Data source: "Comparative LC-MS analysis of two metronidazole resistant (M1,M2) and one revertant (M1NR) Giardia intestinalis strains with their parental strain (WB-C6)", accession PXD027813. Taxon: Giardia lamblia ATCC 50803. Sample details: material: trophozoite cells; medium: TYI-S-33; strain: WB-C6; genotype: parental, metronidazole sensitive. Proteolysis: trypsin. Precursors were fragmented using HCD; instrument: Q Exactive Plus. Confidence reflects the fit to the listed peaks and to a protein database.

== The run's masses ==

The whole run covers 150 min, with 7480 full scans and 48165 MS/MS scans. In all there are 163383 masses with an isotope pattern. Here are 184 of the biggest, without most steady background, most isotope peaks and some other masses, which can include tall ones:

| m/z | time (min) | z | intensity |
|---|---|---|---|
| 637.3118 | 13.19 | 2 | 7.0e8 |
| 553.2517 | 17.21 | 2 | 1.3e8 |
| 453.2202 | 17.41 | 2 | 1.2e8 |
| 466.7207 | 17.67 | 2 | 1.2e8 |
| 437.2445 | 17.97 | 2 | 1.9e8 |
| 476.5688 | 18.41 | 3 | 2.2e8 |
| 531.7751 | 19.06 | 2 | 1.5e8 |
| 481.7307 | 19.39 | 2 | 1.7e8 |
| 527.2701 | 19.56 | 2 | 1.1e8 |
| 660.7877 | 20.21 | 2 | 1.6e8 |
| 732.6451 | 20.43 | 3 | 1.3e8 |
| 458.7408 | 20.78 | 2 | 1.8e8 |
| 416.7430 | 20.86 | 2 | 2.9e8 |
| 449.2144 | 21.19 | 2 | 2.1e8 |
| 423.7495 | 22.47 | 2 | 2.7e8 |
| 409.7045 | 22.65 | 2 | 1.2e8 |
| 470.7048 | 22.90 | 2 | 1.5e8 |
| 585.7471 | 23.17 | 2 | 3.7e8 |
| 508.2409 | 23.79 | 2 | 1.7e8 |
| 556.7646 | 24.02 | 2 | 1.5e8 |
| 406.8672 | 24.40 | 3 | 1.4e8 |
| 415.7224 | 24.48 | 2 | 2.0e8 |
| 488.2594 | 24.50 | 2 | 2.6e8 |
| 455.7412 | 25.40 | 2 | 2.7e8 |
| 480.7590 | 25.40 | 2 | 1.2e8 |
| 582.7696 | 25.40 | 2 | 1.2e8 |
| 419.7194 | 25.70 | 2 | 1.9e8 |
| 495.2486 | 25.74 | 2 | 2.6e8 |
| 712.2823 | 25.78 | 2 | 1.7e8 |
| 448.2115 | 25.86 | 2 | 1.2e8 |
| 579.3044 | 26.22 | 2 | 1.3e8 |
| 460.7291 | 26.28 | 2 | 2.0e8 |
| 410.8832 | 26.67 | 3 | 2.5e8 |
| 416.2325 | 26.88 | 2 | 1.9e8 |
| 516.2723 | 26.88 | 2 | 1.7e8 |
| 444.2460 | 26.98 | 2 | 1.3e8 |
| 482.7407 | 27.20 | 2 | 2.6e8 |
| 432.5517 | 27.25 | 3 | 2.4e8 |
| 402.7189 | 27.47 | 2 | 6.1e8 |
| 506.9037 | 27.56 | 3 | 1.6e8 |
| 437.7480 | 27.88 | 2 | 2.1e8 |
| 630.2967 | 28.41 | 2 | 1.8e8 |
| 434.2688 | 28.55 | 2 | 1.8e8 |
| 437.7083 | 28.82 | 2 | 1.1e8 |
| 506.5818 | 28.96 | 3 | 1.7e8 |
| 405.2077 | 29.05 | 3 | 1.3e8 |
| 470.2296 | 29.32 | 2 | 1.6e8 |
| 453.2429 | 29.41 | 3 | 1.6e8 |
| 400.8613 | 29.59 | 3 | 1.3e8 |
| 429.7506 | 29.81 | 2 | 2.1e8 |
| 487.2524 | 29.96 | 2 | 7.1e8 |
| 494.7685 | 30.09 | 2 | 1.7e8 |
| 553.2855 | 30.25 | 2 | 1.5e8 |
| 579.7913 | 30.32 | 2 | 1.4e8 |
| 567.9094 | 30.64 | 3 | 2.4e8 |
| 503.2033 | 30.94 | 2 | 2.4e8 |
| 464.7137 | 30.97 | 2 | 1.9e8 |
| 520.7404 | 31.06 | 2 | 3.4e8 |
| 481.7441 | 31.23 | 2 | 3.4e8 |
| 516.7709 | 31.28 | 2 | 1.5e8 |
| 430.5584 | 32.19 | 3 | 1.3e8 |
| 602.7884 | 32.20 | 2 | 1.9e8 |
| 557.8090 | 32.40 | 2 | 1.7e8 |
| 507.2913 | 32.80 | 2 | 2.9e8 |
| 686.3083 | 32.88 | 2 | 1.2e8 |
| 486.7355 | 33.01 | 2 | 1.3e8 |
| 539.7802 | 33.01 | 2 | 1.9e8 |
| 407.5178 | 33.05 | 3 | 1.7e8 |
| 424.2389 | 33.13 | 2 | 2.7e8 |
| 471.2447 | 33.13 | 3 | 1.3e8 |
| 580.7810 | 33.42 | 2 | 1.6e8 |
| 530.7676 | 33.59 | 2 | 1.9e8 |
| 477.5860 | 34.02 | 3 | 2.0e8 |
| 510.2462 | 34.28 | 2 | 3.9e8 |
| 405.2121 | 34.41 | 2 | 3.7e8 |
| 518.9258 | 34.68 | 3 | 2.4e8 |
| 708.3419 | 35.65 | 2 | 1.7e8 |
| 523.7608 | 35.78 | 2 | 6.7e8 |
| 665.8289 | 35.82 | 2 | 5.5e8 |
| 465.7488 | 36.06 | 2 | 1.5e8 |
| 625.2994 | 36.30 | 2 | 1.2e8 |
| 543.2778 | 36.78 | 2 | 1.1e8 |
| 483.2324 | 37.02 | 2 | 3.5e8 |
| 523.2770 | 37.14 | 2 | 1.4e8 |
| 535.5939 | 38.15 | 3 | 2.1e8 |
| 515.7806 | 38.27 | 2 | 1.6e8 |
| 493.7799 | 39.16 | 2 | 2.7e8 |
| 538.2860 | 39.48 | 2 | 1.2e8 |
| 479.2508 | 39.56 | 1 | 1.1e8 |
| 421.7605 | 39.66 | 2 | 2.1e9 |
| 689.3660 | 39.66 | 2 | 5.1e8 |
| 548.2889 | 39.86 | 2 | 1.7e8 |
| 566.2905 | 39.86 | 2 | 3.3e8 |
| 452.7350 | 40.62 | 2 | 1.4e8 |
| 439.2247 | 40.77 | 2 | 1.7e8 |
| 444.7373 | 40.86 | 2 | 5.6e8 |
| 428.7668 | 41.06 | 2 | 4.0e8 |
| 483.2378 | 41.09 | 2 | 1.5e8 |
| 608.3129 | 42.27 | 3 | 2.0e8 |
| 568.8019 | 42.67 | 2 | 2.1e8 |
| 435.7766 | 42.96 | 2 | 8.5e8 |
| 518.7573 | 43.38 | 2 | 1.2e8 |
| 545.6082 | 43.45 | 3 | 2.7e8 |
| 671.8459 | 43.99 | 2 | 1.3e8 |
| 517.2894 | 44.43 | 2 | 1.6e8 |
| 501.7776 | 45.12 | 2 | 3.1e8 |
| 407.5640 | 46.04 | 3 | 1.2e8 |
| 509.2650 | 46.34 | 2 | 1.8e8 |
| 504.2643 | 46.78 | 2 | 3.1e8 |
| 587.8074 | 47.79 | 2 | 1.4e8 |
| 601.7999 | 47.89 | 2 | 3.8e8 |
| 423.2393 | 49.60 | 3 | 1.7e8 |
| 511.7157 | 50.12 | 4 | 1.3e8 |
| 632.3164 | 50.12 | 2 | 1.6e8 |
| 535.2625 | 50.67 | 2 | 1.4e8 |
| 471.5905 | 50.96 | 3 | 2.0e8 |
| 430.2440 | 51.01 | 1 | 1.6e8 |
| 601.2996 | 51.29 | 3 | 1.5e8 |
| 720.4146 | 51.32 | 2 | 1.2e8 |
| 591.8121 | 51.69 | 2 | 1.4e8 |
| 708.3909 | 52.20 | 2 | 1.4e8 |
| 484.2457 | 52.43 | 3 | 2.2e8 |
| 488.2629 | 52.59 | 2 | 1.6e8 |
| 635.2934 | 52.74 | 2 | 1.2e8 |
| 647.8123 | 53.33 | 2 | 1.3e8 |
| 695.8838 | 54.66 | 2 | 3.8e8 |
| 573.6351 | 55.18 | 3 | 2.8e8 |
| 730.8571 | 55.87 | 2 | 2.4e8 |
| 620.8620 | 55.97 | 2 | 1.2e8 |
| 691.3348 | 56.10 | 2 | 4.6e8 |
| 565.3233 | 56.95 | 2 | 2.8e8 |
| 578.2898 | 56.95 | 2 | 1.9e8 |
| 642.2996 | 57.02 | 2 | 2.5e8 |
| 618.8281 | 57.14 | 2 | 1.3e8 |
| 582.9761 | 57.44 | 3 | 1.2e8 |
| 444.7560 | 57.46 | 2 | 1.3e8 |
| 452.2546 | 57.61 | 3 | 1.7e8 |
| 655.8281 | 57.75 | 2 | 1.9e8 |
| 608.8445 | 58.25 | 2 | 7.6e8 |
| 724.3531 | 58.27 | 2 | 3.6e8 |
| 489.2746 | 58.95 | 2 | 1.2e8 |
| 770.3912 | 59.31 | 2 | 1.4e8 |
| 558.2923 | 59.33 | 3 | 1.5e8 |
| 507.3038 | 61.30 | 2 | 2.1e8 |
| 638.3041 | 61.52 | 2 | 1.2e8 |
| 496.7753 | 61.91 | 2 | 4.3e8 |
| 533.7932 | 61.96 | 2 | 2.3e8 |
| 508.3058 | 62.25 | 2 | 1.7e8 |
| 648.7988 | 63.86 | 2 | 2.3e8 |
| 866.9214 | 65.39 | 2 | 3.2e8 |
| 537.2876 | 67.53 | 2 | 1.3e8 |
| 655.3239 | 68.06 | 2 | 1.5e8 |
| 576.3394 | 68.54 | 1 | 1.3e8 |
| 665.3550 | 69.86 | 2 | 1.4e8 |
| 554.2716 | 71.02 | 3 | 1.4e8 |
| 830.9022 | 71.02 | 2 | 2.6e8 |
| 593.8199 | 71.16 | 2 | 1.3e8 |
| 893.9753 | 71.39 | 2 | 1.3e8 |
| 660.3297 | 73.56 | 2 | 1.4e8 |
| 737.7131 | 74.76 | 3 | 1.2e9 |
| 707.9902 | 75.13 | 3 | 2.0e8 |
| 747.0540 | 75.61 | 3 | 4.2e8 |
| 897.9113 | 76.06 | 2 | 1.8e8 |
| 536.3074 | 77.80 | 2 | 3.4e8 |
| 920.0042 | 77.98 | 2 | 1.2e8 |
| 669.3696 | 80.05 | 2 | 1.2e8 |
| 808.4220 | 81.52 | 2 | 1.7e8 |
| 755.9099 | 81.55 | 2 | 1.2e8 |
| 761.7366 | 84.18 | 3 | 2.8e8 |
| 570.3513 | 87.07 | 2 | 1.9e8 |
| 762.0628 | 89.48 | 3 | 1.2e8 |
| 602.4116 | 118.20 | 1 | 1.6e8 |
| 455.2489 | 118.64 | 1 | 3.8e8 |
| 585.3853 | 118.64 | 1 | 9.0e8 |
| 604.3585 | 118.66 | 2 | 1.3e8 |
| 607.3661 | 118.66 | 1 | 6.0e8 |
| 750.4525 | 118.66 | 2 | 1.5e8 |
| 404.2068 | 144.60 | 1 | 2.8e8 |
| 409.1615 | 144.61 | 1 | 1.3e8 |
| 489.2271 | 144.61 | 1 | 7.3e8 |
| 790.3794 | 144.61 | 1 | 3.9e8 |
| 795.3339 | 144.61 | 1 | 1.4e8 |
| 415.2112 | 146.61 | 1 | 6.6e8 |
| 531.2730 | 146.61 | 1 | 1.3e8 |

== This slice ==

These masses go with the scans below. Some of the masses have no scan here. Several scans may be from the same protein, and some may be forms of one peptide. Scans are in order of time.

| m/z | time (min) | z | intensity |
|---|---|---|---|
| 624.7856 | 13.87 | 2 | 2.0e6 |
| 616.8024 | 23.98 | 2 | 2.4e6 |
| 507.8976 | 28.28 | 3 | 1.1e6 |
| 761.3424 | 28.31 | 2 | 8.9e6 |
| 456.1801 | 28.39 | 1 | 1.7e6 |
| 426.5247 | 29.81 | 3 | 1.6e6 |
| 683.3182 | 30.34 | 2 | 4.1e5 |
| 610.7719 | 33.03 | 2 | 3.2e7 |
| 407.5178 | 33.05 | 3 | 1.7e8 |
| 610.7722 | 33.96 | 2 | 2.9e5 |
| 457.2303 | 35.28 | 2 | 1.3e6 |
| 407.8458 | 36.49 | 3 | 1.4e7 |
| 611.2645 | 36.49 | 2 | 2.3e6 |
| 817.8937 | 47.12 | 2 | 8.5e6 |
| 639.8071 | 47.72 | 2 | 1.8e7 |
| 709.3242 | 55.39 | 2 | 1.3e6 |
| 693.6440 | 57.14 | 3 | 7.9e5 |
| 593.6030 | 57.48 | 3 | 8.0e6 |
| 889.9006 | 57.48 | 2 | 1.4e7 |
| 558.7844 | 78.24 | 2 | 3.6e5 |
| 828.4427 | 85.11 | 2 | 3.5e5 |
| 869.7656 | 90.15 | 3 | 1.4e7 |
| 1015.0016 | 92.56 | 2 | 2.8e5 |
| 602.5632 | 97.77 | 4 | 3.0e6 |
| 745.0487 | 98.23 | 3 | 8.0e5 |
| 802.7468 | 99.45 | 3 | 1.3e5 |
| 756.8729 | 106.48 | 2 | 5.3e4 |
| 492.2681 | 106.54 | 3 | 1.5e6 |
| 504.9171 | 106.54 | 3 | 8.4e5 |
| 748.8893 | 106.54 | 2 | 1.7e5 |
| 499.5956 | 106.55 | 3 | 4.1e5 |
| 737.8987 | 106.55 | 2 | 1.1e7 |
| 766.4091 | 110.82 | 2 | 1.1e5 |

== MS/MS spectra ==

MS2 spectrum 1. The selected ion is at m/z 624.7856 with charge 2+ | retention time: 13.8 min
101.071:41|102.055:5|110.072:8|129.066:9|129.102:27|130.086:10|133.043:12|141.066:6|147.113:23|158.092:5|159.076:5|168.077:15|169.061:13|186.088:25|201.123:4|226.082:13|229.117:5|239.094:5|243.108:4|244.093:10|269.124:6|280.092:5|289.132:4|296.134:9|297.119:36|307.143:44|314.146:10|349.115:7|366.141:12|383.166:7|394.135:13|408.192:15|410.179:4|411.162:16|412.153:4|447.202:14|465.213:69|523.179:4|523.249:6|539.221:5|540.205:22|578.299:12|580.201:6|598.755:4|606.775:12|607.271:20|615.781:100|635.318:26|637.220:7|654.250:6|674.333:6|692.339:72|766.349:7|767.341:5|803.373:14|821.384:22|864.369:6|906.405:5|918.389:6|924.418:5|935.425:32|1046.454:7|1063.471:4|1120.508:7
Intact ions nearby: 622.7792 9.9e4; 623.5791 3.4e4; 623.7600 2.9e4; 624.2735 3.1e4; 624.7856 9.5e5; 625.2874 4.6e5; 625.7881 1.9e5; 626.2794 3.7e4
Identified fragments: 147.113 y1 +K, 307.143 y2 +C[+57.0215], 408.192 y3 +T, 465.213 y4 +G, 578.299 y5 +I, 635.318 y6 +G, 692.339 y7 +G, 821.384 y8 +E, 935.425 y9 +N, 1120.508 y11 +GQ, 186.088 b2 +QG, 314.146 b3 +Q, 129.102 y1-18, 130.086 y1-17, 289.132 y2-18, 447.202 y4-18, 674.333 y7-18, 803.373 y8-18, 1046.454 y10-17, 168.077 b2-18, 169.061 b2-17, 296.134 b3-18, 297.119 b3-17, 410.179 b4-18, 411.162 b4-17, 539.221 b5-18, 540.205 b5-17, 654.250 b7-17, 766.349 b8-18, 924.418 b10-18, 101.071 a1, 158.092 a2, 615.781 parent-18^2+, 141.066 internal GT-18, 159.076 internal GT, 226.082 internal NE-18, 243.108 internal QN, 244.093 internal NE, 102.055 E immonium, 133.043 C(cam) immonium
Proposed sequence: QGQNEGGIGTC[+57.0215]K (0.99)
Source protein: Peroxiredoxin 1 (GL50803_0014521, A8B338)

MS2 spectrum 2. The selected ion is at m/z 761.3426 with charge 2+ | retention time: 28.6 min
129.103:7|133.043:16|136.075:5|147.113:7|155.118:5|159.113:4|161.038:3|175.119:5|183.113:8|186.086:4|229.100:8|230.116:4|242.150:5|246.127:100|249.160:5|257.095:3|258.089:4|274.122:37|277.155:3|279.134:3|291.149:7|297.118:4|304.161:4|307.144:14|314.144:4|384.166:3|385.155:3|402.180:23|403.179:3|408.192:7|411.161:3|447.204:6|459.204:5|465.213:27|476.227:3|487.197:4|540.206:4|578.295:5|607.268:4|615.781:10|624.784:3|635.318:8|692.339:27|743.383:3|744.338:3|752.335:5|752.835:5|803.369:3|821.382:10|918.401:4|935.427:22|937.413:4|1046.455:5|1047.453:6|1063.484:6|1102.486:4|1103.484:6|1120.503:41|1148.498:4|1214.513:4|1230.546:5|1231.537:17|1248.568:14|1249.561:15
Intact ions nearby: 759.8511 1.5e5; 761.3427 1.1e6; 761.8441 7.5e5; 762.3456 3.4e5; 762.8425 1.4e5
Against scan 1, this peptide measures about 273.11 Da heavier. Shared peaks include that scan's y3, y4, y5, y6, y7, y8, y9 and y11. Moved by the same mass: scan 1's b2 to 459.204 (b4 here).
Identified fragments: 147.113 y1 +K, 307.144 y2 +C[+57.0215], 408.192 y3 +T, 465.213 y4 +G, 578.295 y5 +I, 635.318 y6 +G, 692.339 y7 +G, 821.382 y8 +E, 935.427 y9 +N, 1063.484 y10 +Q, 1120.503 y11 +G, 1248.568 y12 +Q, 624.784 y12^2+, 274.122 b2 +C[+57.0215]L, 402.180 b3 +Q, 459.204 b4 +G, 129.103 y1-18, 447.204 y4-18, 803.369 y8-18, 918.401 y9-17, 1046.455 y10-17, 1102.486 y11-18, 1103.484 y11-17, 1230.546 y12-18, 1231.537 y12-17, 615.781 y12-18^2+, 384.166 b3-18, 385.155 b3-17, 133.043 a1, 246.127 a2, 752.335 parent-18^2+, 752.835 parent-17^2+, 186.086 internal QG, 242.150 internal LQ, 314.144 internal QGQ, 1249.561 y12 13C
Proposed sequence: C[+57.0215]LQGQNEGGIGTC[+57.0215]K (0.99)
Source protein: Peroxiredoxin 1 (GL50803_0014521, A8B338)

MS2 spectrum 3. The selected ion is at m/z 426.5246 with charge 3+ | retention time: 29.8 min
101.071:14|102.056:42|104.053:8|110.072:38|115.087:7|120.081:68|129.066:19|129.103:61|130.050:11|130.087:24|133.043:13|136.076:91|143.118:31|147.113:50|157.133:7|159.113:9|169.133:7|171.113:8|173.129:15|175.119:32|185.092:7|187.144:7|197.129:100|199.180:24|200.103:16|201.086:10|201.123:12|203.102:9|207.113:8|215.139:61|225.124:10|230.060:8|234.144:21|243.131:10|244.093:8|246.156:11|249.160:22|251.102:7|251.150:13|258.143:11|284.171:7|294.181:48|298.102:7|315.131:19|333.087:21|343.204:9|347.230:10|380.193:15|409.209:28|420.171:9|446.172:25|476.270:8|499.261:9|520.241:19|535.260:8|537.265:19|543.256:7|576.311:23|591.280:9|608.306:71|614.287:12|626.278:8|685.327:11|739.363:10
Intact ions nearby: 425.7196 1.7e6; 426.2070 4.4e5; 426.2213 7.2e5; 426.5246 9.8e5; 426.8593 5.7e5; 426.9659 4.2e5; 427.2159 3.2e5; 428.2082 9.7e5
Identified fragments: 147.113 y1 +K, 284.171 y2 +H, 499.261 y4 +TN, 614.287 y5 +D, 685.327 y6 +A, 333.087 b2 +C[+57.0215]D[+57.0215], 446.172 b3 +L, 129.103 y1-18, 130.087 y1-17, 133.043 a1, 110.072 H immonium, 120.081 F immonium
Proposed sequence: C[+57.0215]D[+57.0215]LFADTNHK (0.40); [+57.0215]-C[+57.0215]DLFADTNHK (0.30); anything else (0.30)
Positional isomers that this scan does not fully resolve.
Source protein: Peroxiredoxin 1 (GL50803_0014521, A8B338), if the peptide is right

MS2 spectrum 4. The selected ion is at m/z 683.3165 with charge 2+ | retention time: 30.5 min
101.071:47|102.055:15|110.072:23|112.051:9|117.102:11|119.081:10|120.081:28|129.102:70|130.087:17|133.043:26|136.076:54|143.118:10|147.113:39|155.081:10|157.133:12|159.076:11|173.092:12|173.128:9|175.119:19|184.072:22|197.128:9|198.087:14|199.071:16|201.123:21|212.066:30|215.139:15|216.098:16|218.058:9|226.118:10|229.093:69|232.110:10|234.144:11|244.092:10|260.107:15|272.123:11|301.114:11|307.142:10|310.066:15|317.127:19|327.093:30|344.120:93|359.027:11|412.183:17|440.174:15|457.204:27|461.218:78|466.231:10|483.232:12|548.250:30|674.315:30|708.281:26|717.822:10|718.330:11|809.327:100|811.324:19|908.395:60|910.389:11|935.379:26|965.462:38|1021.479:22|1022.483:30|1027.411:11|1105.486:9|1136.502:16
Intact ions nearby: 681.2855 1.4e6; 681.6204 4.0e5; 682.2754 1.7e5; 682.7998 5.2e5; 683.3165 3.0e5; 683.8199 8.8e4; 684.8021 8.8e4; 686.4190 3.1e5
Identified fragments: 147.113 y1 +K, 234.144 y2 +S, 466.231 y4 +TM, 965.462 y9, 483.232 y9^2+, 1022.483 y10 +G, 216.098 b2 +QS, 129.102 y1-18, 130.087 y1-17, 198.087 b2-18, 199.071 b2-17, 101.071 a1, 674.315 parent-18^2+
Proposed sequence: QSQGPSVTDTMSK (0.75); anything else (0.25)
Source protein: Uncharacterized protein (GL50803_0013771, A8B9S3), if the peptide is right

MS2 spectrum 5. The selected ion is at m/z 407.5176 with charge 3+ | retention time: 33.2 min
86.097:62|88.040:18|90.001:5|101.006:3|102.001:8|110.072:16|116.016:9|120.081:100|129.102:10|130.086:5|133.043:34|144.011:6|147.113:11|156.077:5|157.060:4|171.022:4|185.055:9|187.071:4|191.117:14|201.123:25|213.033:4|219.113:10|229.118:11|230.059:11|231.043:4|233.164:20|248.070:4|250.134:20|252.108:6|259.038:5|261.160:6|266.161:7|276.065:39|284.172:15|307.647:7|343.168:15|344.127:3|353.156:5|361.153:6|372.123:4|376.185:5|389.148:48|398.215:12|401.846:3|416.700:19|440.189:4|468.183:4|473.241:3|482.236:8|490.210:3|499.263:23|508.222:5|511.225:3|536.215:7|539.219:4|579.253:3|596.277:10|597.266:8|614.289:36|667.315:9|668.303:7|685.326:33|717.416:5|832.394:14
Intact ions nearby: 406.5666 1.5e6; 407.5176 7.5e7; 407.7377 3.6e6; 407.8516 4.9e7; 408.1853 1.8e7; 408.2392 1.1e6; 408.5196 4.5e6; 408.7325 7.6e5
Identified fragments: 147.113 y1 +K, 284.172 y2 +H, 398.215 y3 +N, 499.263 y4 +T, 250.134 y4^2+, 614.289 y5 +D, 307.647 y5^2+, 685.326 y6 +A, 343.168 y6^2+, 832.394 y7 +F, 416.700 y7^2+, 473.241 y8^2+ +L, 276.065 b2 +C[+57.0215]D, 389.148 b3 +L, 536.215 b4 +F, 129.102 y1-18, 130.086 y1-17, 266.161 y2-18, 482.236 y4-17, 596.277 y5-18, 597.266 y5-17, 667.315 y6-18, 668.303 y6-17, 133.043 a1, 248.070 a2, 361.153 a3, 508.222 a4, 187.071 internal AD, 191.117 internal FA-28, 201.123 internal DL-28, 219.113 internal FA, 229.118 internal DL, 233.164 internal LF-28, 252.108 internal NH, 261.160 internal LF, 353.156 internal TNH, 376.185 internal DLF, 468.183 internal DTNH, 86.097 L/I immonium, 88.040 D immonium, 110.072 H immonium, 120.081 F immonium
Proposed sequence: C[+57.0215]DLFADTNHK (0.99)
Source protein: Peroxiredoxin 1 (GL50803_0014521, A8B338)

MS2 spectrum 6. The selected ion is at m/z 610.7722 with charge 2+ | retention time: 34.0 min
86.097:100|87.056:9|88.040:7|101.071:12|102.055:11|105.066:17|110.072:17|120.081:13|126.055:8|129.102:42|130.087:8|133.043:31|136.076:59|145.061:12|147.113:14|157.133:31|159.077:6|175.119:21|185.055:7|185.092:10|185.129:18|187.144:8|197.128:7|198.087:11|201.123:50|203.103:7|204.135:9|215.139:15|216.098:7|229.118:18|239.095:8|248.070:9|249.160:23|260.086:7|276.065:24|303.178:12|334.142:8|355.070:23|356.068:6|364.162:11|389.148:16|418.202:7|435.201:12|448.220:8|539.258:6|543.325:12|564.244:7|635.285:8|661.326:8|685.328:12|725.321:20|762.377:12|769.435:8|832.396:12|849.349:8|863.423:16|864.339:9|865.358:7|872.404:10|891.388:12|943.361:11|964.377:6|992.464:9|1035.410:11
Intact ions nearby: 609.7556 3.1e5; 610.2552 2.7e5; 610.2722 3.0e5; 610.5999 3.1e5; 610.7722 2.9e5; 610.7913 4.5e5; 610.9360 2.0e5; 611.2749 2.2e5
Same neutral mass as scan 5, at another charge. Recurring here: scan 5's b2, b3, y1, y6 and y7.
Identified fragments: 147.113 y1 +K, 685.328 y6, 832.396 y7 +F, 276.065 b2 +C[+57.0215]D, 389.148 b3 +L, 129.102 y1-18, 130.087 y1-17, 133.043 a1, 248.070 a2, 334.142 internal FAD, 86.097 L/I immonium, 87.056 N immonium, 88.040 D immonium, 110.072 H immonium, 120.081 F immonium
Proposed sequence: C[+57.0215]DLFADTNHK (0.90)
Source protein: Peroxiredoxin 1 (GL50803_0014521, A8B338)

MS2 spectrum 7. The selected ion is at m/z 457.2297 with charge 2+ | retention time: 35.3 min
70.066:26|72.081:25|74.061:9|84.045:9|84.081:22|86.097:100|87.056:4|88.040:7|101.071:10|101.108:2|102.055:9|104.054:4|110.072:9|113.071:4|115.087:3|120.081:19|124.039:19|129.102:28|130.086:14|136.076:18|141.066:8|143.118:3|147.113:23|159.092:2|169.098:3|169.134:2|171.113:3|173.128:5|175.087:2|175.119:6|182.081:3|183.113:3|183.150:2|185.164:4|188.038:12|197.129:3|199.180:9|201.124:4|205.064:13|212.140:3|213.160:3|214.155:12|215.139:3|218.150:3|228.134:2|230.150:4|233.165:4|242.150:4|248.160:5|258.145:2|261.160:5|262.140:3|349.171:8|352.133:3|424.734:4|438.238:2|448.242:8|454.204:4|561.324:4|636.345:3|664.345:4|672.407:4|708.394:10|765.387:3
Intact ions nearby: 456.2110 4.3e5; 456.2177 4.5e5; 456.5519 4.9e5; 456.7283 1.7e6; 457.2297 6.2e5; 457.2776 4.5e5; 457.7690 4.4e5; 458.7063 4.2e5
Identified fragments: 147.113 y1 +K, 262.140 y2 +D, 349.171 y3 +S, 448.242 y4 +V, 561.324 y5 +I, 708.394 y6 +F, 205.064 b2 +GM[+15.9949], 352.133 b3 +F, 129.102 y1-18, 130.086 y1-17, 141.066 b2-64, 185.164 internal IV-28, 213.160 internal IV, 233.165 internal FI-28, 261.160 internal FI, 72.081 V immonium, 84.081 K-17 immonium, 86.097 L/I immonium, 88.040 D immonium, 101.108 K immonium, 104.054 M immonium, 120.081 F immonium
Proposed sequence: GM[+15.9949]FIVSDK selected as M+1 (0.99)
Source protein: Peroxiredoxin 1 (GL50803_0014521, A8B338)

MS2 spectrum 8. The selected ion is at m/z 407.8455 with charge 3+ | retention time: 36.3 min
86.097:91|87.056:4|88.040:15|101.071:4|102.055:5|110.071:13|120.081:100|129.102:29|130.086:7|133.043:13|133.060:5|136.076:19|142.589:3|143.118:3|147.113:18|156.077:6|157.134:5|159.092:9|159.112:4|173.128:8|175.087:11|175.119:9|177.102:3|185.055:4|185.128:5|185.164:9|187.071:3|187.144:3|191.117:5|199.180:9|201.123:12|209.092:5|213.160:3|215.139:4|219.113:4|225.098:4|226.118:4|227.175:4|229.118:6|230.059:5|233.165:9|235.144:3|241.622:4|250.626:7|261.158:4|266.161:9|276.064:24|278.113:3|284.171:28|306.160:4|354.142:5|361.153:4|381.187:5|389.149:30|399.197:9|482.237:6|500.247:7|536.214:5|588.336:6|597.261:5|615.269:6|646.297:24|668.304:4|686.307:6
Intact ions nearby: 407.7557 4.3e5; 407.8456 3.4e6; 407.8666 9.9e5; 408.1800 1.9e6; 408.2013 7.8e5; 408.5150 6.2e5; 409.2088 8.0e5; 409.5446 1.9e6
Relative to scan 5, this peptide measures about 0.98 Da heavier. Shared peaks include scan 5's b2, b3, b4, y1 and y2. Shifted by that mass, divided by the ion's charge: scan 5's y3 to 399.197, y4 to 500.247, y4^2+ to 250.626, y5 to 615.269, y6 to 686.307.
Identified fragments: 147.113 y1 +K, 284.171 y2 +H, 142.589 y2^2+, 399.197 y3 +N[+0.9840], 500.247 y4 +T, 250.626 y4^2+, 615.269 y5 +D, 686.307 y6 +A, 276.064 b2 +C[+57.0215]D, 389.149 b3 +L, 536.214 b4 +F, 129.102 y1-18, 130.086 y1-17, 266.161 y2-18, 381.187 y3-18, 482.237 y4-18, 241.622 y4-18^2+, 597.261 y5-18, 668.304 y6-18, 133.043 a1, 361.153 a3, 187.071 internal AD, 191.117 internal FA-28, 201.123 internal DL-28, 219.113 internal FA, 229.118 internal DL, 233.165 internal LF-28, 261.158 internal LF, 354.142 internal TN[+0.9840]H, 86.097 L/I immonium, 88.040 D immonium, 110.071 H immonium, 120.081 F immonium
Proposed sequence: C[+57.0215]DLFADTN[+0.9840]HK (0.99)
Source protein: Peroxiredoxin 1 (GL50803_0014521, A8B338)

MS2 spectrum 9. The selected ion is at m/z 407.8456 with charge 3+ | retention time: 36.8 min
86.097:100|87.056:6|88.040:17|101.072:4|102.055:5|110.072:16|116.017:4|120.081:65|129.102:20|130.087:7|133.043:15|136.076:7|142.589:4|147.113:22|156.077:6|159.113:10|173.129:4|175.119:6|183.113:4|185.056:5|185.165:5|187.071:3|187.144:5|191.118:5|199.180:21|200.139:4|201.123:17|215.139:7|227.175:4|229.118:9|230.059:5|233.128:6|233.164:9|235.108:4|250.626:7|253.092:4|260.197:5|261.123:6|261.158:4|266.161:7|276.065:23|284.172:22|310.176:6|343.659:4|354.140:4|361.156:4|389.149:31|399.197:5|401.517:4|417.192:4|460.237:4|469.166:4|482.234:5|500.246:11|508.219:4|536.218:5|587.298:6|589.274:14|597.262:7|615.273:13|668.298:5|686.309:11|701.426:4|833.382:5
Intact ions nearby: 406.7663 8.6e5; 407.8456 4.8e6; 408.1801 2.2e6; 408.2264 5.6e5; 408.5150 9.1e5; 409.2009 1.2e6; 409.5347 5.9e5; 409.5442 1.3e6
The same precursor as scan 8. The peaks in common include scan 8's y1, y2, y2^2+, y3, y4, y4^2+, y5 and y6.
Identified fragments: 147.113 y1 +K, 284.172 y2 +H, 142.589 y2^2+, 399.197 y3 +N[+0.9840], 500.246 y4 +T, 250.626 y4^2+, 615.273 y5 +D, 686.309 y6 +A, 343.659 y6^2+, 833.382 y7 +F, 417.192 y7^2+, 276.065 b2 +C[+57.0215]D, 389.149 b3 +L, 536.218 b4 +F, 129.102 y1-18, 130.087 y1-17, 266.161 y2-18, 482.234 y4-18, 597.262 y5-18, 668.298 y6-18, 133.043 a1, 361.156 a3, 508.219 a4, 187.071 internal AD, 201.123 internal DL-28, 229.118 internal DL, 233.164 internal LF-28, 253.092 internal N[+0.9840]H, 261.158 internal LF, 354.140 internal TN[+0.9840]H, 469.166 internal DTN[+0.9840]H, 86.097 L/I immonium, 88.040 D immonium, 110.072 H immonium, 120.081 F immonium
Proposed sequence: C[+57.0215]DLFADTN[+0.9840]HK (0.99)
Source protein: Peroxiredoxin 1 (GL50803_0014521, A8B338)

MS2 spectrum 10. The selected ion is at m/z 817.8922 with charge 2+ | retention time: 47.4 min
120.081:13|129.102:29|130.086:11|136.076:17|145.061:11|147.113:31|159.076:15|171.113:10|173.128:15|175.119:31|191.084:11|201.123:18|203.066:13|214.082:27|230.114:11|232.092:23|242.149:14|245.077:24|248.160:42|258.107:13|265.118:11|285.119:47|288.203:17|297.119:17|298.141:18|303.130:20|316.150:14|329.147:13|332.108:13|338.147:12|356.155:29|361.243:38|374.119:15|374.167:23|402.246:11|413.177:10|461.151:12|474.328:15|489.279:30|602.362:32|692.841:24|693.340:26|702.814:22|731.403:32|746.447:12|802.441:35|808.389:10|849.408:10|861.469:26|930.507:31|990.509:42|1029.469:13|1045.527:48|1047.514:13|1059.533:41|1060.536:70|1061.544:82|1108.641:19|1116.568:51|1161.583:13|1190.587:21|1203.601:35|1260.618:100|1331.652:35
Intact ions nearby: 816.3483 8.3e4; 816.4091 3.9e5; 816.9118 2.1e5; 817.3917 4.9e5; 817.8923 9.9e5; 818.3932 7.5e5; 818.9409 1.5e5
Identified fragments: 147.113 y1 +K, 248.160 y2 +T, 361.243 y3 +I, 474.328 y4 +I, 861.469 y8, 990.509 y9 +E, 1061.544 y10 +A, 1190.587 y11 +E, 201.123 b2 +LS, 316.150 b3 +D, 129.102 y1-18, 130.086 y1-17, 298.141 b3-18, 173.128 a2, 332.108 internal SDE, 374.119 internal DEE, 461.151 internal SDEE
Proposed sequence: LSDEEAEDNSAIITK (0.99)
Source protein: Uncharacterized protein (GL50803_0013771, A8B9S3)
Probable co-eluting peptide: SGSAAGSADQAELSNLR/2 at m/z 817.39, with 145.061 b2, 175.119 y1, 232.092 b3, 288.203 y2, 303.130 b4, 374.167 b5, 402.246 y3, 489.279 y4, 602.362 y5, 731.403 y6, 802.441 y7, 1045.527 y9, 1116.568 y10, 1203.601 y11, 1260.618 y12, 1331.652 y13

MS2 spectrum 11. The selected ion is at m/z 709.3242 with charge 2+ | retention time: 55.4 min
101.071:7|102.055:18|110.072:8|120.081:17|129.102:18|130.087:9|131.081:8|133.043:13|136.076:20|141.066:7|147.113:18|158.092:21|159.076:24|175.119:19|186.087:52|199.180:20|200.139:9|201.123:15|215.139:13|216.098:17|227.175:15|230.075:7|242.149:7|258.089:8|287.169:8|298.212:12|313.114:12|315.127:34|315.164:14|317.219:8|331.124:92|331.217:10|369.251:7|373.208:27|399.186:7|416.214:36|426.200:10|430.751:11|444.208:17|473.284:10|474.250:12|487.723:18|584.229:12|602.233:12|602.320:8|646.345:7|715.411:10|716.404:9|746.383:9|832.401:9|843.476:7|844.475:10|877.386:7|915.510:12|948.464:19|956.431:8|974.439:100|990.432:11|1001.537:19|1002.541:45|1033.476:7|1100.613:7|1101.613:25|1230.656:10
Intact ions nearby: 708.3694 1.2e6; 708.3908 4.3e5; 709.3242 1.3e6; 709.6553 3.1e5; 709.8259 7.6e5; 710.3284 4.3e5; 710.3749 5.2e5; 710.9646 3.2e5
Identified fragments: 147.113 y1 +K, 373.208 y3 +PE, 474.250 y4 +T, 877.386 y7 +C[+57.0215]GW, 974.439 y8 +P, 487.723 y8^2+, 159.076 b2 +TG, 216.098 b3 +G, 331.124 b4 +D, 444.208 b5 +I, 129.102 y1-18, 130.087 y1-17, 956.431 y8-18, 141.066 b2-18, 313.114 b4-18, 426.200 b5-18, 131.081 a2, 416.214 a5, 230.075 internal GGD, 102.055 E immonium, 133.043 C(cam) immonium
Proposed sequence: TGGDIPC[+57.0215]GWTPEK (0.99)
Source protein: a variant or close relative of Peroxiredoxin 1 (GL50803_0014521, A8B338)

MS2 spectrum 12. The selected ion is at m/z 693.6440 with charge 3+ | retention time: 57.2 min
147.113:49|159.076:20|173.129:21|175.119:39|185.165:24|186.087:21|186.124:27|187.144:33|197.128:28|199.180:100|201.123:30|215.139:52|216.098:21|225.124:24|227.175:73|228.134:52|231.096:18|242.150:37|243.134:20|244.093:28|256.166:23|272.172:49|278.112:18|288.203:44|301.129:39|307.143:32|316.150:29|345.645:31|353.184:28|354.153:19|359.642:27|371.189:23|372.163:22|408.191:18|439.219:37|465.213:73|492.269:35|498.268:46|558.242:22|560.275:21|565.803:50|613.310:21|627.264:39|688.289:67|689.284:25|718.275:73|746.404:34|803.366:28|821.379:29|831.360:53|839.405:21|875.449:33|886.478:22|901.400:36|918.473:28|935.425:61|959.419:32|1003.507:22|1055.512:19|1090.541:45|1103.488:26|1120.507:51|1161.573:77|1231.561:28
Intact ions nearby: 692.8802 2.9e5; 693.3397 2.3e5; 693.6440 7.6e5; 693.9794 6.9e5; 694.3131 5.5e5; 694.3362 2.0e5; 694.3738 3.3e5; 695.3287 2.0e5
Compared with scan 2, this peptide measures about 557.24 Da heavier. Shared peaks include that scan's y1, y2, y3, y4, y8, y9 and y11. Shifted by that mass: that scan's b2 to 831.360 (b6 here), b3 to 959.419 (b7 here).
Identified fragments: 147.113 y1 +K, 307.143 y2 +C[+57.0215], 408.191 y3 +T, 465.213 y4 +G, 821.379 y8, 935.425 y9 +N, 1120.507 y11 +GQ, 301.129 b2 +HY, 372.163 b3 +A, 558.242 b4 +W, 718.275 b5 +C[+57.0215], 359.642 b5^2+, 831.360 b6 +L, 959.419 b7 +Q, 803.366 y8-18, 1103.488 y11-17, 354.153 b3-18, 228.134 internal GGI, 244.093 internal EGG
Proposed sequence: HYAWC[+57.0215]LQGQNEGGIGTC[+57.0215]K (0.99)
Source protein: Peroxiredoxin 1 (GL50803_0014521, A8B338)

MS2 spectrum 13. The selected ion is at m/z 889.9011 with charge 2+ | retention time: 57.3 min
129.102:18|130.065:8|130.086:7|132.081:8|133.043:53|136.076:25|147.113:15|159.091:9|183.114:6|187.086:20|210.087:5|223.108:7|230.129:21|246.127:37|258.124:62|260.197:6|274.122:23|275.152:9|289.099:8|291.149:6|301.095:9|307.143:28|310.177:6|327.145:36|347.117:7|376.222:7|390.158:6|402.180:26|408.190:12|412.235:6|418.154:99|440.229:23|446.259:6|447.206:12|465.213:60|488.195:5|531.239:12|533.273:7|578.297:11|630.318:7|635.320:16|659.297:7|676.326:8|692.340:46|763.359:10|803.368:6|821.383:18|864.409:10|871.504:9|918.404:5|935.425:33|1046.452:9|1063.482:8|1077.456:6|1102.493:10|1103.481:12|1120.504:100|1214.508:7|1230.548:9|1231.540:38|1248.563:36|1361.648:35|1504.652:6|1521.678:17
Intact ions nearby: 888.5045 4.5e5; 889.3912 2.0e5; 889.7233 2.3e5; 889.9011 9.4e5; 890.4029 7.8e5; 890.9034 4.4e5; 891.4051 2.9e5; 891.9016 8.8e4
Compared with scan 2, this peptide measures about 257.12 Da heavier. Recurring here: scan 2's y5, y6, y7, y8, y9, y10, y11 and y12. Moved by the same mass: scan 2's b2 to 531.239 (b4 here), b3 to 659.297 (b5 here).
Identified fragments: 147.113 y1 +K, 307.143 y2 +C[+57.0215], 408.190 y3 +T, 465.213 y4 +G, 578.297 y5 +I, 635.320 y6 +G, 692.340 y7 +G, 821.383 y8 +E, 935.425 y9 +N, 1063.482 y10 +Q, 1120.504 y11 +G, 1248.563 y12 +Q, 1361.648 y13 +L, 1521.678 y14 +C[+57.0215], 258.124 b2 +AW, 418.154 b3 +C[+57.0215], 531.239 b4 +L, 659.297 b5 +Q, 129.102 y1-18, 130.086 y1-17, 447.206 y4-18, 803.368 y8-18, 918.404 y9-17, 1046.452 y10-17, 1102.493 y11-18, 1103.481 y11-17, 1230.548 y12-18, 1231.540 y12-17, 1504.652 y14-17, 230.129 a2, 390.158 a3, 246.127 internal C[+57.0215]L-28, 274.122 internal C[+57.0215]L, 347.117 internal WC[+57.0215], 402.180 internal C[+57.0215]LQ, 133.043 C(cam) immonium, 159.091 W immonium
Proposed sequence: AWC[+57.0215]LQGQNEGGIGTC[+57.0215]K (0.99)
Source protein: Peroxiredoxin 1 (GL50803_0014521, A8B338)

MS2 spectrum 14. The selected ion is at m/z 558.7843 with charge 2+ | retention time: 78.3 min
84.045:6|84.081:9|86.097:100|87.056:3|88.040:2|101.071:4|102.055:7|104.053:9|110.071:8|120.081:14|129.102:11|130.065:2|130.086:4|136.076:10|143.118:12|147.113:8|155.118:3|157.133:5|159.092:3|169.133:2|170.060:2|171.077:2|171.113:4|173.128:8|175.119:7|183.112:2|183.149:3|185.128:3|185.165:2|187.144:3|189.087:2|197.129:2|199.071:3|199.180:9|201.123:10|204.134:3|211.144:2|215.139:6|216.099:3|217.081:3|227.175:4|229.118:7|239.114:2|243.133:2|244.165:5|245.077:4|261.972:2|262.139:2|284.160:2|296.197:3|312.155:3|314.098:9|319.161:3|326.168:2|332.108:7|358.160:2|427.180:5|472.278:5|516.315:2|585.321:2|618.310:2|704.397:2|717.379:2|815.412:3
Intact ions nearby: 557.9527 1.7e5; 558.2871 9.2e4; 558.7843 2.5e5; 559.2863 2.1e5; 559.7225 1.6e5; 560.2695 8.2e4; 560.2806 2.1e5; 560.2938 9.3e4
Identified fragments: 147.113 y1 +K, 262.139 y2 +D, 472.278 y4 +PI, 815.412 y7 +DLD, 171.113 b2 +GL, 129.102 y1-18, 130.086 y1-17, 143.118 a2, 326.168 internal LDP, 84.081 K-17 immonium, 86.097 L/I immonium, 88.040 D immonium, 104.053 M immonium
Proposed sequence: GLMDLDPIDK (0.65); anything else (0.35)
Source protein: Uncharacterized protein (GL50803_0014846, A8BXZ6), if the peptide is right

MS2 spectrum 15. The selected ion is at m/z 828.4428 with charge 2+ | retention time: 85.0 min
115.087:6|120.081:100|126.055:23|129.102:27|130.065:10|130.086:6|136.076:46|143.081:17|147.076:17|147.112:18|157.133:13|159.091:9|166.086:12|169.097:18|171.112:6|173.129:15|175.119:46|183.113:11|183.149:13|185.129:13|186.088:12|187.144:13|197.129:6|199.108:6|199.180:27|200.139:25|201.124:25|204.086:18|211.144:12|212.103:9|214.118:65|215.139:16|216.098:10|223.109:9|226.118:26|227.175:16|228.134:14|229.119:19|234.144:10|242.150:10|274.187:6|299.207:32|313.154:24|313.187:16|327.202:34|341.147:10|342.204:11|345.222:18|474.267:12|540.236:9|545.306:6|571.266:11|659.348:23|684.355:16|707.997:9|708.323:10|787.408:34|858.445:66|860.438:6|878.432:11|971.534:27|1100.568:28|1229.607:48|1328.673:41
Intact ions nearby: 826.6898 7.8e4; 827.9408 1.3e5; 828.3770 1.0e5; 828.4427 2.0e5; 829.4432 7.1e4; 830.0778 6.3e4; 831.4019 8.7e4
Identified fragments: 175.119 y1 +R, 274.187 y2 +V, 345.222 y3 +A, 474.267 y4 +E, 545.306 y5 +A, 659.348 y6 +N, 787.408 y7 +Q, 858.445 y8 +A, 971.534 y9 +L, 1100.568 y10 +E, 1229.607 y11 +E, 1328.673 y12 +V, 143.081 b2 +AA, 214.118 b3 +A, 327.202 b4 +I, 684.355 b7 +VEE, 115.087 a2, 299.207 a4, 313.187 internal LAQ, 342.204 internal IVE
Proposed sequence: AAAIVEELAQNAEAVR selected as M+1 (0.99)
Source protein: Uncharacterized protein (GL50803_0013771, A8B9S3)

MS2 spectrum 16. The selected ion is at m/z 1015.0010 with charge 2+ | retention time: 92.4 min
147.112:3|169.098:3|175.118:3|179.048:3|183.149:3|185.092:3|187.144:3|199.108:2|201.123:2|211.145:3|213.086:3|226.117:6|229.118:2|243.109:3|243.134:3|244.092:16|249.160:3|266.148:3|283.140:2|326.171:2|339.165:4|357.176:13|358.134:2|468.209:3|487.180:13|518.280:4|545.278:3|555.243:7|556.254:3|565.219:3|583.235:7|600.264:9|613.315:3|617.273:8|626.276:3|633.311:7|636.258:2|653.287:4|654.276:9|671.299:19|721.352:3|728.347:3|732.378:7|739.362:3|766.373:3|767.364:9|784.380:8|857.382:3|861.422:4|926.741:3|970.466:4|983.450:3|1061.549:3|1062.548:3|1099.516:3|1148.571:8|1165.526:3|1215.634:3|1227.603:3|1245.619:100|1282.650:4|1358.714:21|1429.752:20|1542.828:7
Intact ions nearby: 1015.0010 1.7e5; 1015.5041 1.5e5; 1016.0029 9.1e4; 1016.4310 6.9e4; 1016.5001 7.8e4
Identified fragments: 147.112 y1 +K, 518.280 y4 +ELE, 633.311 y5 +D, 732.378 y6 +V, 861.422 y7 +E, 1061.549 y9 +SI, 1148.571 y10 +S, 1245.619 y11 +P, 1358.714 y12 +L, 1429.752 y13 +A, 1542.828 y14 +L, 244.092 b3 +DGA, 358.134 b4 +N, 487.180 b5 +E, 600.264 b6 +L, 671.299 b7 +A, 784.380 b8 +L, 1227.603 y11-18, 583.235 b6-17, 653.287 b7-18, 654.276 b7-17, 766.373 b8-18, 767.364 b8-17, 183.149 internal LP-28, 185.092 internal PS, 201.123 internal SI, 211.145 internal LP, 229.118 internal EV, 243.109 internal GAN, 243.134 internal EL, 339.165 internal NEL-18, 357.176 internal NEL, 1062.548 y9 13C
Proposed sequence: DGANELALPSSIEVDELEK (0.99)
Source protein: Uncharacterized protein (GL50803_0014846, A8BXZ6)

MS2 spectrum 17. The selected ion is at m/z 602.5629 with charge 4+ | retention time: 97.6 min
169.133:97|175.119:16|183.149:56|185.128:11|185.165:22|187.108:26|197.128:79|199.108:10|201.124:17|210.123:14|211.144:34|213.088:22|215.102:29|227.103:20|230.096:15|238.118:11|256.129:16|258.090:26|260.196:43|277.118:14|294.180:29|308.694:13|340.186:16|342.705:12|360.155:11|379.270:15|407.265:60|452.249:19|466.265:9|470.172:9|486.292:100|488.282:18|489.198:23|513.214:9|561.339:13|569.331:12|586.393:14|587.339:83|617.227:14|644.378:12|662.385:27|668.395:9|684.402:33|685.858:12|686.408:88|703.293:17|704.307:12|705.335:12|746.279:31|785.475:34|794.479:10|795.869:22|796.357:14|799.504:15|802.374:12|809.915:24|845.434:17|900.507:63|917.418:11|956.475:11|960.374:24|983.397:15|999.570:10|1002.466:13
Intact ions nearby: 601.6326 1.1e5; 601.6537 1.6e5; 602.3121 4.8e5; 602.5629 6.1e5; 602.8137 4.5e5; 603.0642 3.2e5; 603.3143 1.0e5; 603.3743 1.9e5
Identified fragments: 260.196 y2 +LK, 486.292 y4 +PE, 587.339 y5 +T, 686.408 y6 +V, 785.475 y7 +V, 900.507 y8 +D, 999.570 y9 +V, 197.128 b2 +PV, 294.180 b3 +P, 407.265 b4 +I, 561.339 b6 +PG, 662.385 b7 +T, 569.331 y5-18, 668.395 y6-18, 644.378 b7-18, 169.133 a2, 379.270 a4, 183.149 internal PI-28, 187.108 internal VD-28, 199.108 internal TP, 201.124 internal VT, 211.144 internal PI, 213.088 internal PD, 215.102 internal VD, 227.103 internal PE, 230.096 internal PC[+57.0215]-28, 238.118 internal PGT-18, 256.129 internal PGT, 258.090 internal PC[+57.0215], 277.118 internal FE, 340.186 internal PEL, 360.155 internal PDF, 466.265 internal PIPGT, 470.172 internal PC[+57.0215]PD, 489.198 internal PDFE, 513.214 internal PGTPC[+57.0215], 703.293 internal PDFEVD, 746.279 internal PC[+57.0215]PDFE
Proposed sequence: PVPIPGTPC[+57.0215]PDFEVDVVTPELK selected as M+1 (0.99)
Source protein: Peroxiredoxin 1 (GL50803_0014521, A8B338)

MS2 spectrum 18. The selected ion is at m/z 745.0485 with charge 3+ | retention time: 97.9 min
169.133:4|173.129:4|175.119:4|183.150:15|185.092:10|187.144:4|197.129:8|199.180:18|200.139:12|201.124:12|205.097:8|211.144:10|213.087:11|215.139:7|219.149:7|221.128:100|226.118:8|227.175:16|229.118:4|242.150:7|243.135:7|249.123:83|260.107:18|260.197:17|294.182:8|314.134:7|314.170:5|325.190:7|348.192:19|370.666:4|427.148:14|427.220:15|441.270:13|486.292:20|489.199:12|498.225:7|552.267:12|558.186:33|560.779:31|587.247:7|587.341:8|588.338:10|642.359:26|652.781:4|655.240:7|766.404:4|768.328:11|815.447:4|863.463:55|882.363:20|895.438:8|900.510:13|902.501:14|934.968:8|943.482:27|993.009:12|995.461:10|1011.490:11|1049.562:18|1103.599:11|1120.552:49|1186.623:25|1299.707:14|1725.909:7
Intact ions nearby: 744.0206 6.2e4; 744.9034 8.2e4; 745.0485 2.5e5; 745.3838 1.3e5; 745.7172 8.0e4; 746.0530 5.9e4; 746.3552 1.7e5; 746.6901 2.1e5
Identified fragments: 260.197 y2 +LK, 588.338 y5 +AEQ, 902.501 y8 +SNL, 1049.562 y9 +F, 1186.623 y10 +H, 1299.707 y11 +I, 1725.909 y15, 863.463 y15^2+, 943.482 y16^2+ +C[+57.0215], 993.009 y17^2+ +V, 249.123 b2 +TF, 348.192 b3 +V, 934.968 y16-17^2+, 221.128 a2, 185.092 internal PS, 199.180 internal II-28, 215.139 internal EI-28, 227.175 internal II, 242.150 internal QL, 243.135 internal EI, 260.107 internal VC[+57.0215], 314.134 internal PSE, 314.170 internal LAE, 427.220 internal PSEI
Proposed sequence: TFVC[+57.0215]PSEIIHFSNLAEQLK (0.99)
Source protein: Peroxiredoxin 1 (GL50803_0014521, A8B338)

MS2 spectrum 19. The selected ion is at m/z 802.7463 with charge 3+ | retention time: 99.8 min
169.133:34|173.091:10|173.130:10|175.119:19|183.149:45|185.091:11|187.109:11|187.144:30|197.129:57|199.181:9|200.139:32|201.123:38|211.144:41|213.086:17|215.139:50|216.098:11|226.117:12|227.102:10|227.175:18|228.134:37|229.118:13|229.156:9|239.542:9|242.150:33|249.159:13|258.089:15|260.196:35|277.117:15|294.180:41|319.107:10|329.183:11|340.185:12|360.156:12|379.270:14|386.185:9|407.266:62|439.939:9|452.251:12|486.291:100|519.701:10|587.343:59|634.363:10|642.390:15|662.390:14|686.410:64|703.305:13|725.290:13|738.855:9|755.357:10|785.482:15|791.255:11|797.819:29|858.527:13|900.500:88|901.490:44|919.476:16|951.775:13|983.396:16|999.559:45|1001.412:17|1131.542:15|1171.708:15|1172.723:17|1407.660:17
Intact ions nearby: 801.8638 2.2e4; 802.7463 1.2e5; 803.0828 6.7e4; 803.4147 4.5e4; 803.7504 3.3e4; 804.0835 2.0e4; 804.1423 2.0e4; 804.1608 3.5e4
Identified fragments: 260.196 y2 +LK, 486.291 y4 +PE, 587.343 y5 +T, 686.410 y6 +V, 785.482 y7 +V, 900.500 y8 +D, 999.559 y9 +V, 197.129 b2 +PV, 294.180 b3 +P, 407.266 b4 +I, 662.390 b7 +PGT, 919.476 b9 +PC[+57.0215], 1131.542 b11 +PD, 1407.660 b13 +FE, 169.133 a2, 379.270 a4, 173.130 internal VT-28, 183.149 internal PI-28, 185.091 internal PD-28, 201.123 internal VT, 211.144 internal PI, 213.086 internal PD, 227.102 internal PE, 229.118 internal EV, 258.089 internal PC[+57.0215], 277.117 internal FE, 340.185 internal PEL, 360.156 internal PDF
Proposed sequence: PVPIPGTPC[+57.0215]PDFEVDVVTPELK (0.99)
Source protein: Peroxiredoxin 1 (GL50803_0014521, A8B338)

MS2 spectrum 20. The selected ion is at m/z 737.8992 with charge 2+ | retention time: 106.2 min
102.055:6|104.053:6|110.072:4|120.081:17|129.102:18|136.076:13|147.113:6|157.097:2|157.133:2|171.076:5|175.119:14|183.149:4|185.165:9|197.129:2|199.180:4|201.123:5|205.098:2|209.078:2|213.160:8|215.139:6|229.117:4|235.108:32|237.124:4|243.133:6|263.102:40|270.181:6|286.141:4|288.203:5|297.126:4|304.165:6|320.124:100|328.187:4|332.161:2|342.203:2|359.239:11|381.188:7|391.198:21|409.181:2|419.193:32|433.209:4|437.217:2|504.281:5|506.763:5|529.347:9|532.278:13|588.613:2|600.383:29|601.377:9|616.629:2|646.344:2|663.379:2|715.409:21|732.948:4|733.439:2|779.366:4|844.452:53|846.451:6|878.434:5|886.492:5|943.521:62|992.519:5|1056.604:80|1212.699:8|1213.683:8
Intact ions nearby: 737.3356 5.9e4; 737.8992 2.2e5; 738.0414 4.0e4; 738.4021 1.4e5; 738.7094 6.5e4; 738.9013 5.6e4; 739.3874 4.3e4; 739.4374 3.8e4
Identified fragments: 175.119 y1 +R, 288.203 y2 +L, 359.239 y3 +A, 529.347 y5 +GI, 600.383 y6 +A, 715.409 y7 +D, 844.452 y8 +E, 943.521 y9 +V, 1056.604 y10 +L, 1212.699 y12 +GV, 263.102 b2 +DF, 320.124 b3 +G, 419.193 b4 +V, 532.278 b5 +L, 235.108 a2, 391.198 a4, 504.281 a5, 129.102 internal GV-28, 157.097 internal GV, 185.165 internal VL-28, 201.123 internal VE-28, 205.098 internal FG, 213.160 internal VL, 229.117 internal VE, 270.181 internal GVL, 304.165 internal FGV, 342.203 internal LVE, 102.055 E immonium, 120.081 F immonium
Proposed sequence: DFGVLVEDAGIALR (0.99)
Source protein: Peroxiredoxin 1 (GL50803_0014521, A8B338)

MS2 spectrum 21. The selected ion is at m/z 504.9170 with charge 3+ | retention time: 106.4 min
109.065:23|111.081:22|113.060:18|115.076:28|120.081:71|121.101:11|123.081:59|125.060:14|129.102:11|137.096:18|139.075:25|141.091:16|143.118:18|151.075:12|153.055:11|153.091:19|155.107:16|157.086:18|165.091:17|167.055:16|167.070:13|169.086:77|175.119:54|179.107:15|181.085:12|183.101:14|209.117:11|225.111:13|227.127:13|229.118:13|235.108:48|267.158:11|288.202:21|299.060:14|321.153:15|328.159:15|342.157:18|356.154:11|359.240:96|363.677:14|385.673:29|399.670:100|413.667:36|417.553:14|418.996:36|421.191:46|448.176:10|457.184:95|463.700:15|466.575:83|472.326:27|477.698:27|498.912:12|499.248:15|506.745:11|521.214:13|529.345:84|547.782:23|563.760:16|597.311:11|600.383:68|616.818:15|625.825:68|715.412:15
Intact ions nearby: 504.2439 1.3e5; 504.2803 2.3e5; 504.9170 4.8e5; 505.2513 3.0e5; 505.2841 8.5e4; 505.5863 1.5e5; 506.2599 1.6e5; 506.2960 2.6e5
Against scan 20, this peptide measures about 37.95 Da heavier. The peaks in common include that scan's y1, y2, y3, y5, y6 and y7.
Identified fragments: 175.119 y1 +R, 288.202 y2 +L, 359.240 y3 +A, 472.326 y4 +I, 529.345 y5 +G, 600.383 y6 +A, 715.412 y7 +D, 547.782 y10^2+ +LVE[+37.9469], 597.311 y11^2+ +V, 625.825 y12^2+ +G, 417.553 y12^3+, 466.575 y13^3+ +F, 616.818 y12-18^2+, 235.108 a2, 498.912 parent-18^3+, 499.248 parent-17^3+, 120.081 F immonium
Proposed sequence: DFGVLVEDAGIALR with a calcium ion in place of two protons (+37.947 Da); the site is not settled (0.90)
Source protein: Peroxiredoxin 1 (GL50803_0014521, A8B338)

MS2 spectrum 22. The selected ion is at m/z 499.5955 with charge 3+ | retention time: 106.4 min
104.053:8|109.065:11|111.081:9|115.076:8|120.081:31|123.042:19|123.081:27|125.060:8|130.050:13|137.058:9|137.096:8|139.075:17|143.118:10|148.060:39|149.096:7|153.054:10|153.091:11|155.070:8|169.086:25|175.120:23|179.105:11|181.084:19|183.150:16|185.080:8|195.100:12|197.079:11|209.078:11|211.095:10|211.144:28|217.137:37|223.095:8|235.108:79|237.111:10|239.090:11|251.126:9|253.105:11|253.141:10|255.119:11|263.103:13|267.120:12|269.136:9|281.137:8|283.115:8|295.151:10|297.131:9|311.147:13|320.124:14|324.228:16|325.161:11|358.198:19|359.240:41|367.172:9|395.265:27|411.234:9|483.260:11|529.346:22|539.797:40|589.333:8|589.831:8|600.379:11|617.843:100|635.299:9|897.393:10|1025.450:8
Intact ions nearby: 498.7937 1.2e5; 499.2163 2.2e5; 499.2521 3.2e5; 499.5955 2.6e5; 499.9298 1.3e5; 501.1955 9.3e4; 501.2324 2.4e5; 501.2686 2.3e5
Relative to scan 20, the neutral mass is about 21.98 Da heavier. The peaks in common include scan 20's b2, b3, y1, y3, y5 and y6.
Identified fragments: 175.120 y1 +R, 359.240 y3 +AL, 529.346 y5 +GI, 600.379 y6 +A, 483.260 y9^2+ +VE[+21.9819]D, 539.797 y10^2+ +L, 589.333 y11^2+ +V, 617.843 y12^2+ +G, 263.103 b2 +DF, 320.124 b3 +G, 897.393 b8, 1025.450 b10 +AG, 235.108 a2, 120.081 F immonium, 589.831 y11^2+ 13C
Proposed sequence: DFGVLVEDAGIALR plus a sodium ion in place of a proton (+21.982 Da), site not determined (0.90)
Source protein: Peroxiredoxin 1 (GL50803_0014521, A8B338)

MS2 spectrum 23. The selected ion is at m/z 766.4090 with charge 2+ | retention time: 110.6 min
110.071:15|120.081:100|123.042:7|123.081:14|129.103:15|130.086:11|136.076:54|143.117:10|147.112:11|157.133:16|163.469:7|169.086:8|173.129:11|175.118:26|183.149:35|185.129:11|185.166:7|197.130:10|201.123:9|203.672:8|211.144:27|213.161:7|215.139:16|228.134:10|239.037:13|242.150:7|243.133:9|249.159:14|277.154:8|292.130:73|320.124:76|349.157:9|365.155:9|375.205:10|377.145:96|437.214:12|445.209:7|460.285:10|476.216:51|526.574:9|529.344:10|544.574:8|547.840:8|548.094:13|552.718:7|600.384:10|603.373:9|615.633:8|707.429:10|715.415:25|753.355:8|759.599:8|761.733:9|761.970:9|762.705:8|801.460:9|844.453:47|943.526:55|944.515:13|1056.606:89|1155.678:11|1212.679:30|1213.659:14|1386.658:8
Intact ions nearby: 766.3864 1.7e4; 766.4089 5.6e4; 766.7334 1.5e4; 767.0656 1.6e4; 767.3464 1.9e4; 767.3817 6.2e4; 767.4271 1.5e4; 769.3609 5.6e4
Identified fragments: 175.118 y1 +R, 529.344 y5, 600.384 y6 +A, 715.415 y7 +D, 844.453 y8 +E, 943.526 y9 +V, 1056.606 y10 +L, 1155.678 y11 +V, 1212.679 y12 +G, 320.124 b2 +[+57.0215]-DF, 377.145 b3 +G, 476.216 b4 +V, 292.130 a2, 349.157 a3, 157.133 internal IA-28, 185.129 internal IA, 185.166 internal VL-28, 213.161 internal VL, 242.150 internal AGI, 120.081 F immonium
Proposed sequence: [+57.0215]-DFGVLVEDAGIALR (0.45); D[+57.0215]FGVLVEDAGIALR (0.25); anything else (0.30)
Positional isomers that this scan does not fully resolve.
Source protein: Peroxiredoxin 1 (GL50803_0014521, A8B338), if the peptide is right

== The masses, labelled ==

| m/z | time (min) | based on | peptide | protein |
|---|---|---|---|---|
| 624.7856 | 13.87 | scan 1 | QGQNEGGIGTC[+57.0215]K | Peroxiredoxin 1 (A8B338) |
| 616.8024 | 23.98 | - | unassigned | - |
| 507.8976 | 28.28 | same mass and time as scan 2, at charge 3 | C[+57.0215]LQGQNEGGIGTC[+57.0215]K | Peroxiredoxin 1 (A8B338) |
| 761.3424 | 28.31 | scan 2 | C[+57.0215]LQGQNEGGIGTC[+57.0215]K | Peroxiredoxin 1 (A8B338) |
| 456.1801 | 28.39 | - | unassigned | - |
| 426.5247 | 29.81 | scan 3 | C[+57.0215]D[+57.0215]LFADTNHK (only a guess) | Peroxiredoxin 1 (A8B338), if the peptide is right |
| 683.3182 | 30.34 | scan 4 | QSQGPSVTDTMSK (uncertain) | Uncharacterized protein (A8B9S3), if the peptide is right |
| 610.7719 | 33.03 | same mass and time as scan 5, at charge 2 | C[+57.0215]DLFADTNHK | Peroxiredoxin 1 (A8B338) |
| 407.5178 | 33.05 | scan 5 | C[+57.0215]DLFADTNHK | Peroxiredoxin 1 (A8B338) |
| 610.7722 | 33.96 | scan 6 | C[+57.0215]DLFADTNHK | Peroxiredoxin 1 (A8B338) |
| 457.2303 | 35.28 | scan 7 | GM[+15.9949]FIVSDK selected as M+1 | Peroxiredoxin 1 (A8B338) |
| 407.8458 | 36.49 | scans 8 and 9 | C[+57.0215]DLFADTN[+0.9840]HK | Peroxiredoxin 1 (A8B338) |
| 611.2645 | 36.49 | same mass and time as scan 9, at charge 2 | C[+57.0215]DLFADTN[+0.9840]HK | Peroxiredoxin 1 (A8B338) |
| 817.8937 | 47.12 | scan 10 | LSDEEAEDNSAIITK | Uncharacterized protein (A8B9S3) |
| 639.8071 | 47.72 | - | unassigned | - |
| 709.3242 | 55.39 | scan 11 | TGGDIPC[+57.0215]GWTPEK | a variant or close relative of Peroxiredoxin 1 (A8B338) |
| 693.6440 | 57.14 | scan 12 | HYAWC[+57.0215]LQGQNEGGIGTC[+57.0215]K | Peroxiredoxin 1 (A8B338) |
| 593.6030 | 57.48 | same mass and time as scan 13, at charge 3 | AWC[+57.0215]LQGQNEGGIGTC[+57.0215]K | Peroxiredoxin 1 (A8B338) |
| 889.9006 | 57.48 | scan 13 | AWC[+57.0215]LQGQNEGGIGTC[+57.0215]K | Peroxiredoxin 1 (A8B338) |
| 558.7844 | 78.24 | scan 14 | GLMDLDPIDK (uncertain) | Uncharacterized protein (A8BXZ6), if the peptide is right |
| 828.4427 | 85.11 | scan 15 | AAAIVEELAQNAEAVR selected as M+1 | Uncharacterized protein (A8B9S3) |
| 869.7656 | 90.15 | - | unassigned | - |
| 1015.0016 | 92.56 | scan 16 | DGANELALPSSIEVDELEK | Uncharacterized protein (A8BXZ6) |
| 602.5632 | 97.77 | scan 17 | PVPIPGTPC[+57.0215]PDFEVDVVTPELK selected as M+1 | Peroxiredoxin 1 (A8B338) |
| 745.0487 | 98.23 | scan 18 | TFVC[+57.0215]PSEIIHFSNLAEQLK | Peroxiredoxin 1 (A8B338) |
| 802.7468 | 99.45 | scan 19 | PVPIPGTPC[+57.0215]PDFEVDVVTPELK | Peroxiredoxin 1 (A8B338) |
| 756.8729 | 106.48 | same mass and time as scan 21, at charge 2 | DFGVLVEDAGIALR, carrying a calcium ion in place of two protons (+37.947 Da) at an undetermined site | Peroxiredoxin 1 (A8B338) |
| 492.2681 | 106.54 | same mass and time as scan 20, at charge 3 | DFGVLVEDAGIALR | Peroxiredoxin 1 (A8B338) |
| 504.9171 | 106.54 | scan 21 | DFGVLVEDAGIALR plus a calcium ion in place of two protons (+37.947 Da), site not determined | Peroxiredoxin 1 (A8B338) |
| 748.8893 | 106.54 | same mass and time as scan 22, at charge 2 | DFGVLVEDAGIALR + a sodium ion in place of a proton (+21.982 Da) (site open) | Peroxiredoxin 1 (A8B338) |
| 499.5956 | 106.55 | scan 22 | DFGVLVEDAGIALR with a sodium ion in place of a proton (+21.982 Da) (unlocalised) | Peroxiredoxin 1 (A8B338) |
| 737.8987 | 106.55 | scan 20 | DFGVLVEDAGIALR | Peroxiredoxin 1 (A8B338) |
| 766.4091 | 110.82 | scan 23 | [+57.0215]-DFGVLVEDAGIALR (only a guess) | Peroxiredoxin 1 (A8B338), if the peptide is right |

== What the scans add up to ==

- Scans 1, 2, 5, 6, 7, 8, 9, 11, 12, 13, 17, 18, 19, 20, 21 and 22: 10 peptides of Peroxiredoxin 1 (GL50803_0014521, A8B338) or of its close relatives. Scans 3 and 23 may belong here too.
- Scans 10 and 15: 2 peptides of Uncharacterized protein (GL50803_0013771, A8B9S3). These scans cover residues 826-841 and 923-937 of its 1330 residues. Scan 4 may belong here too.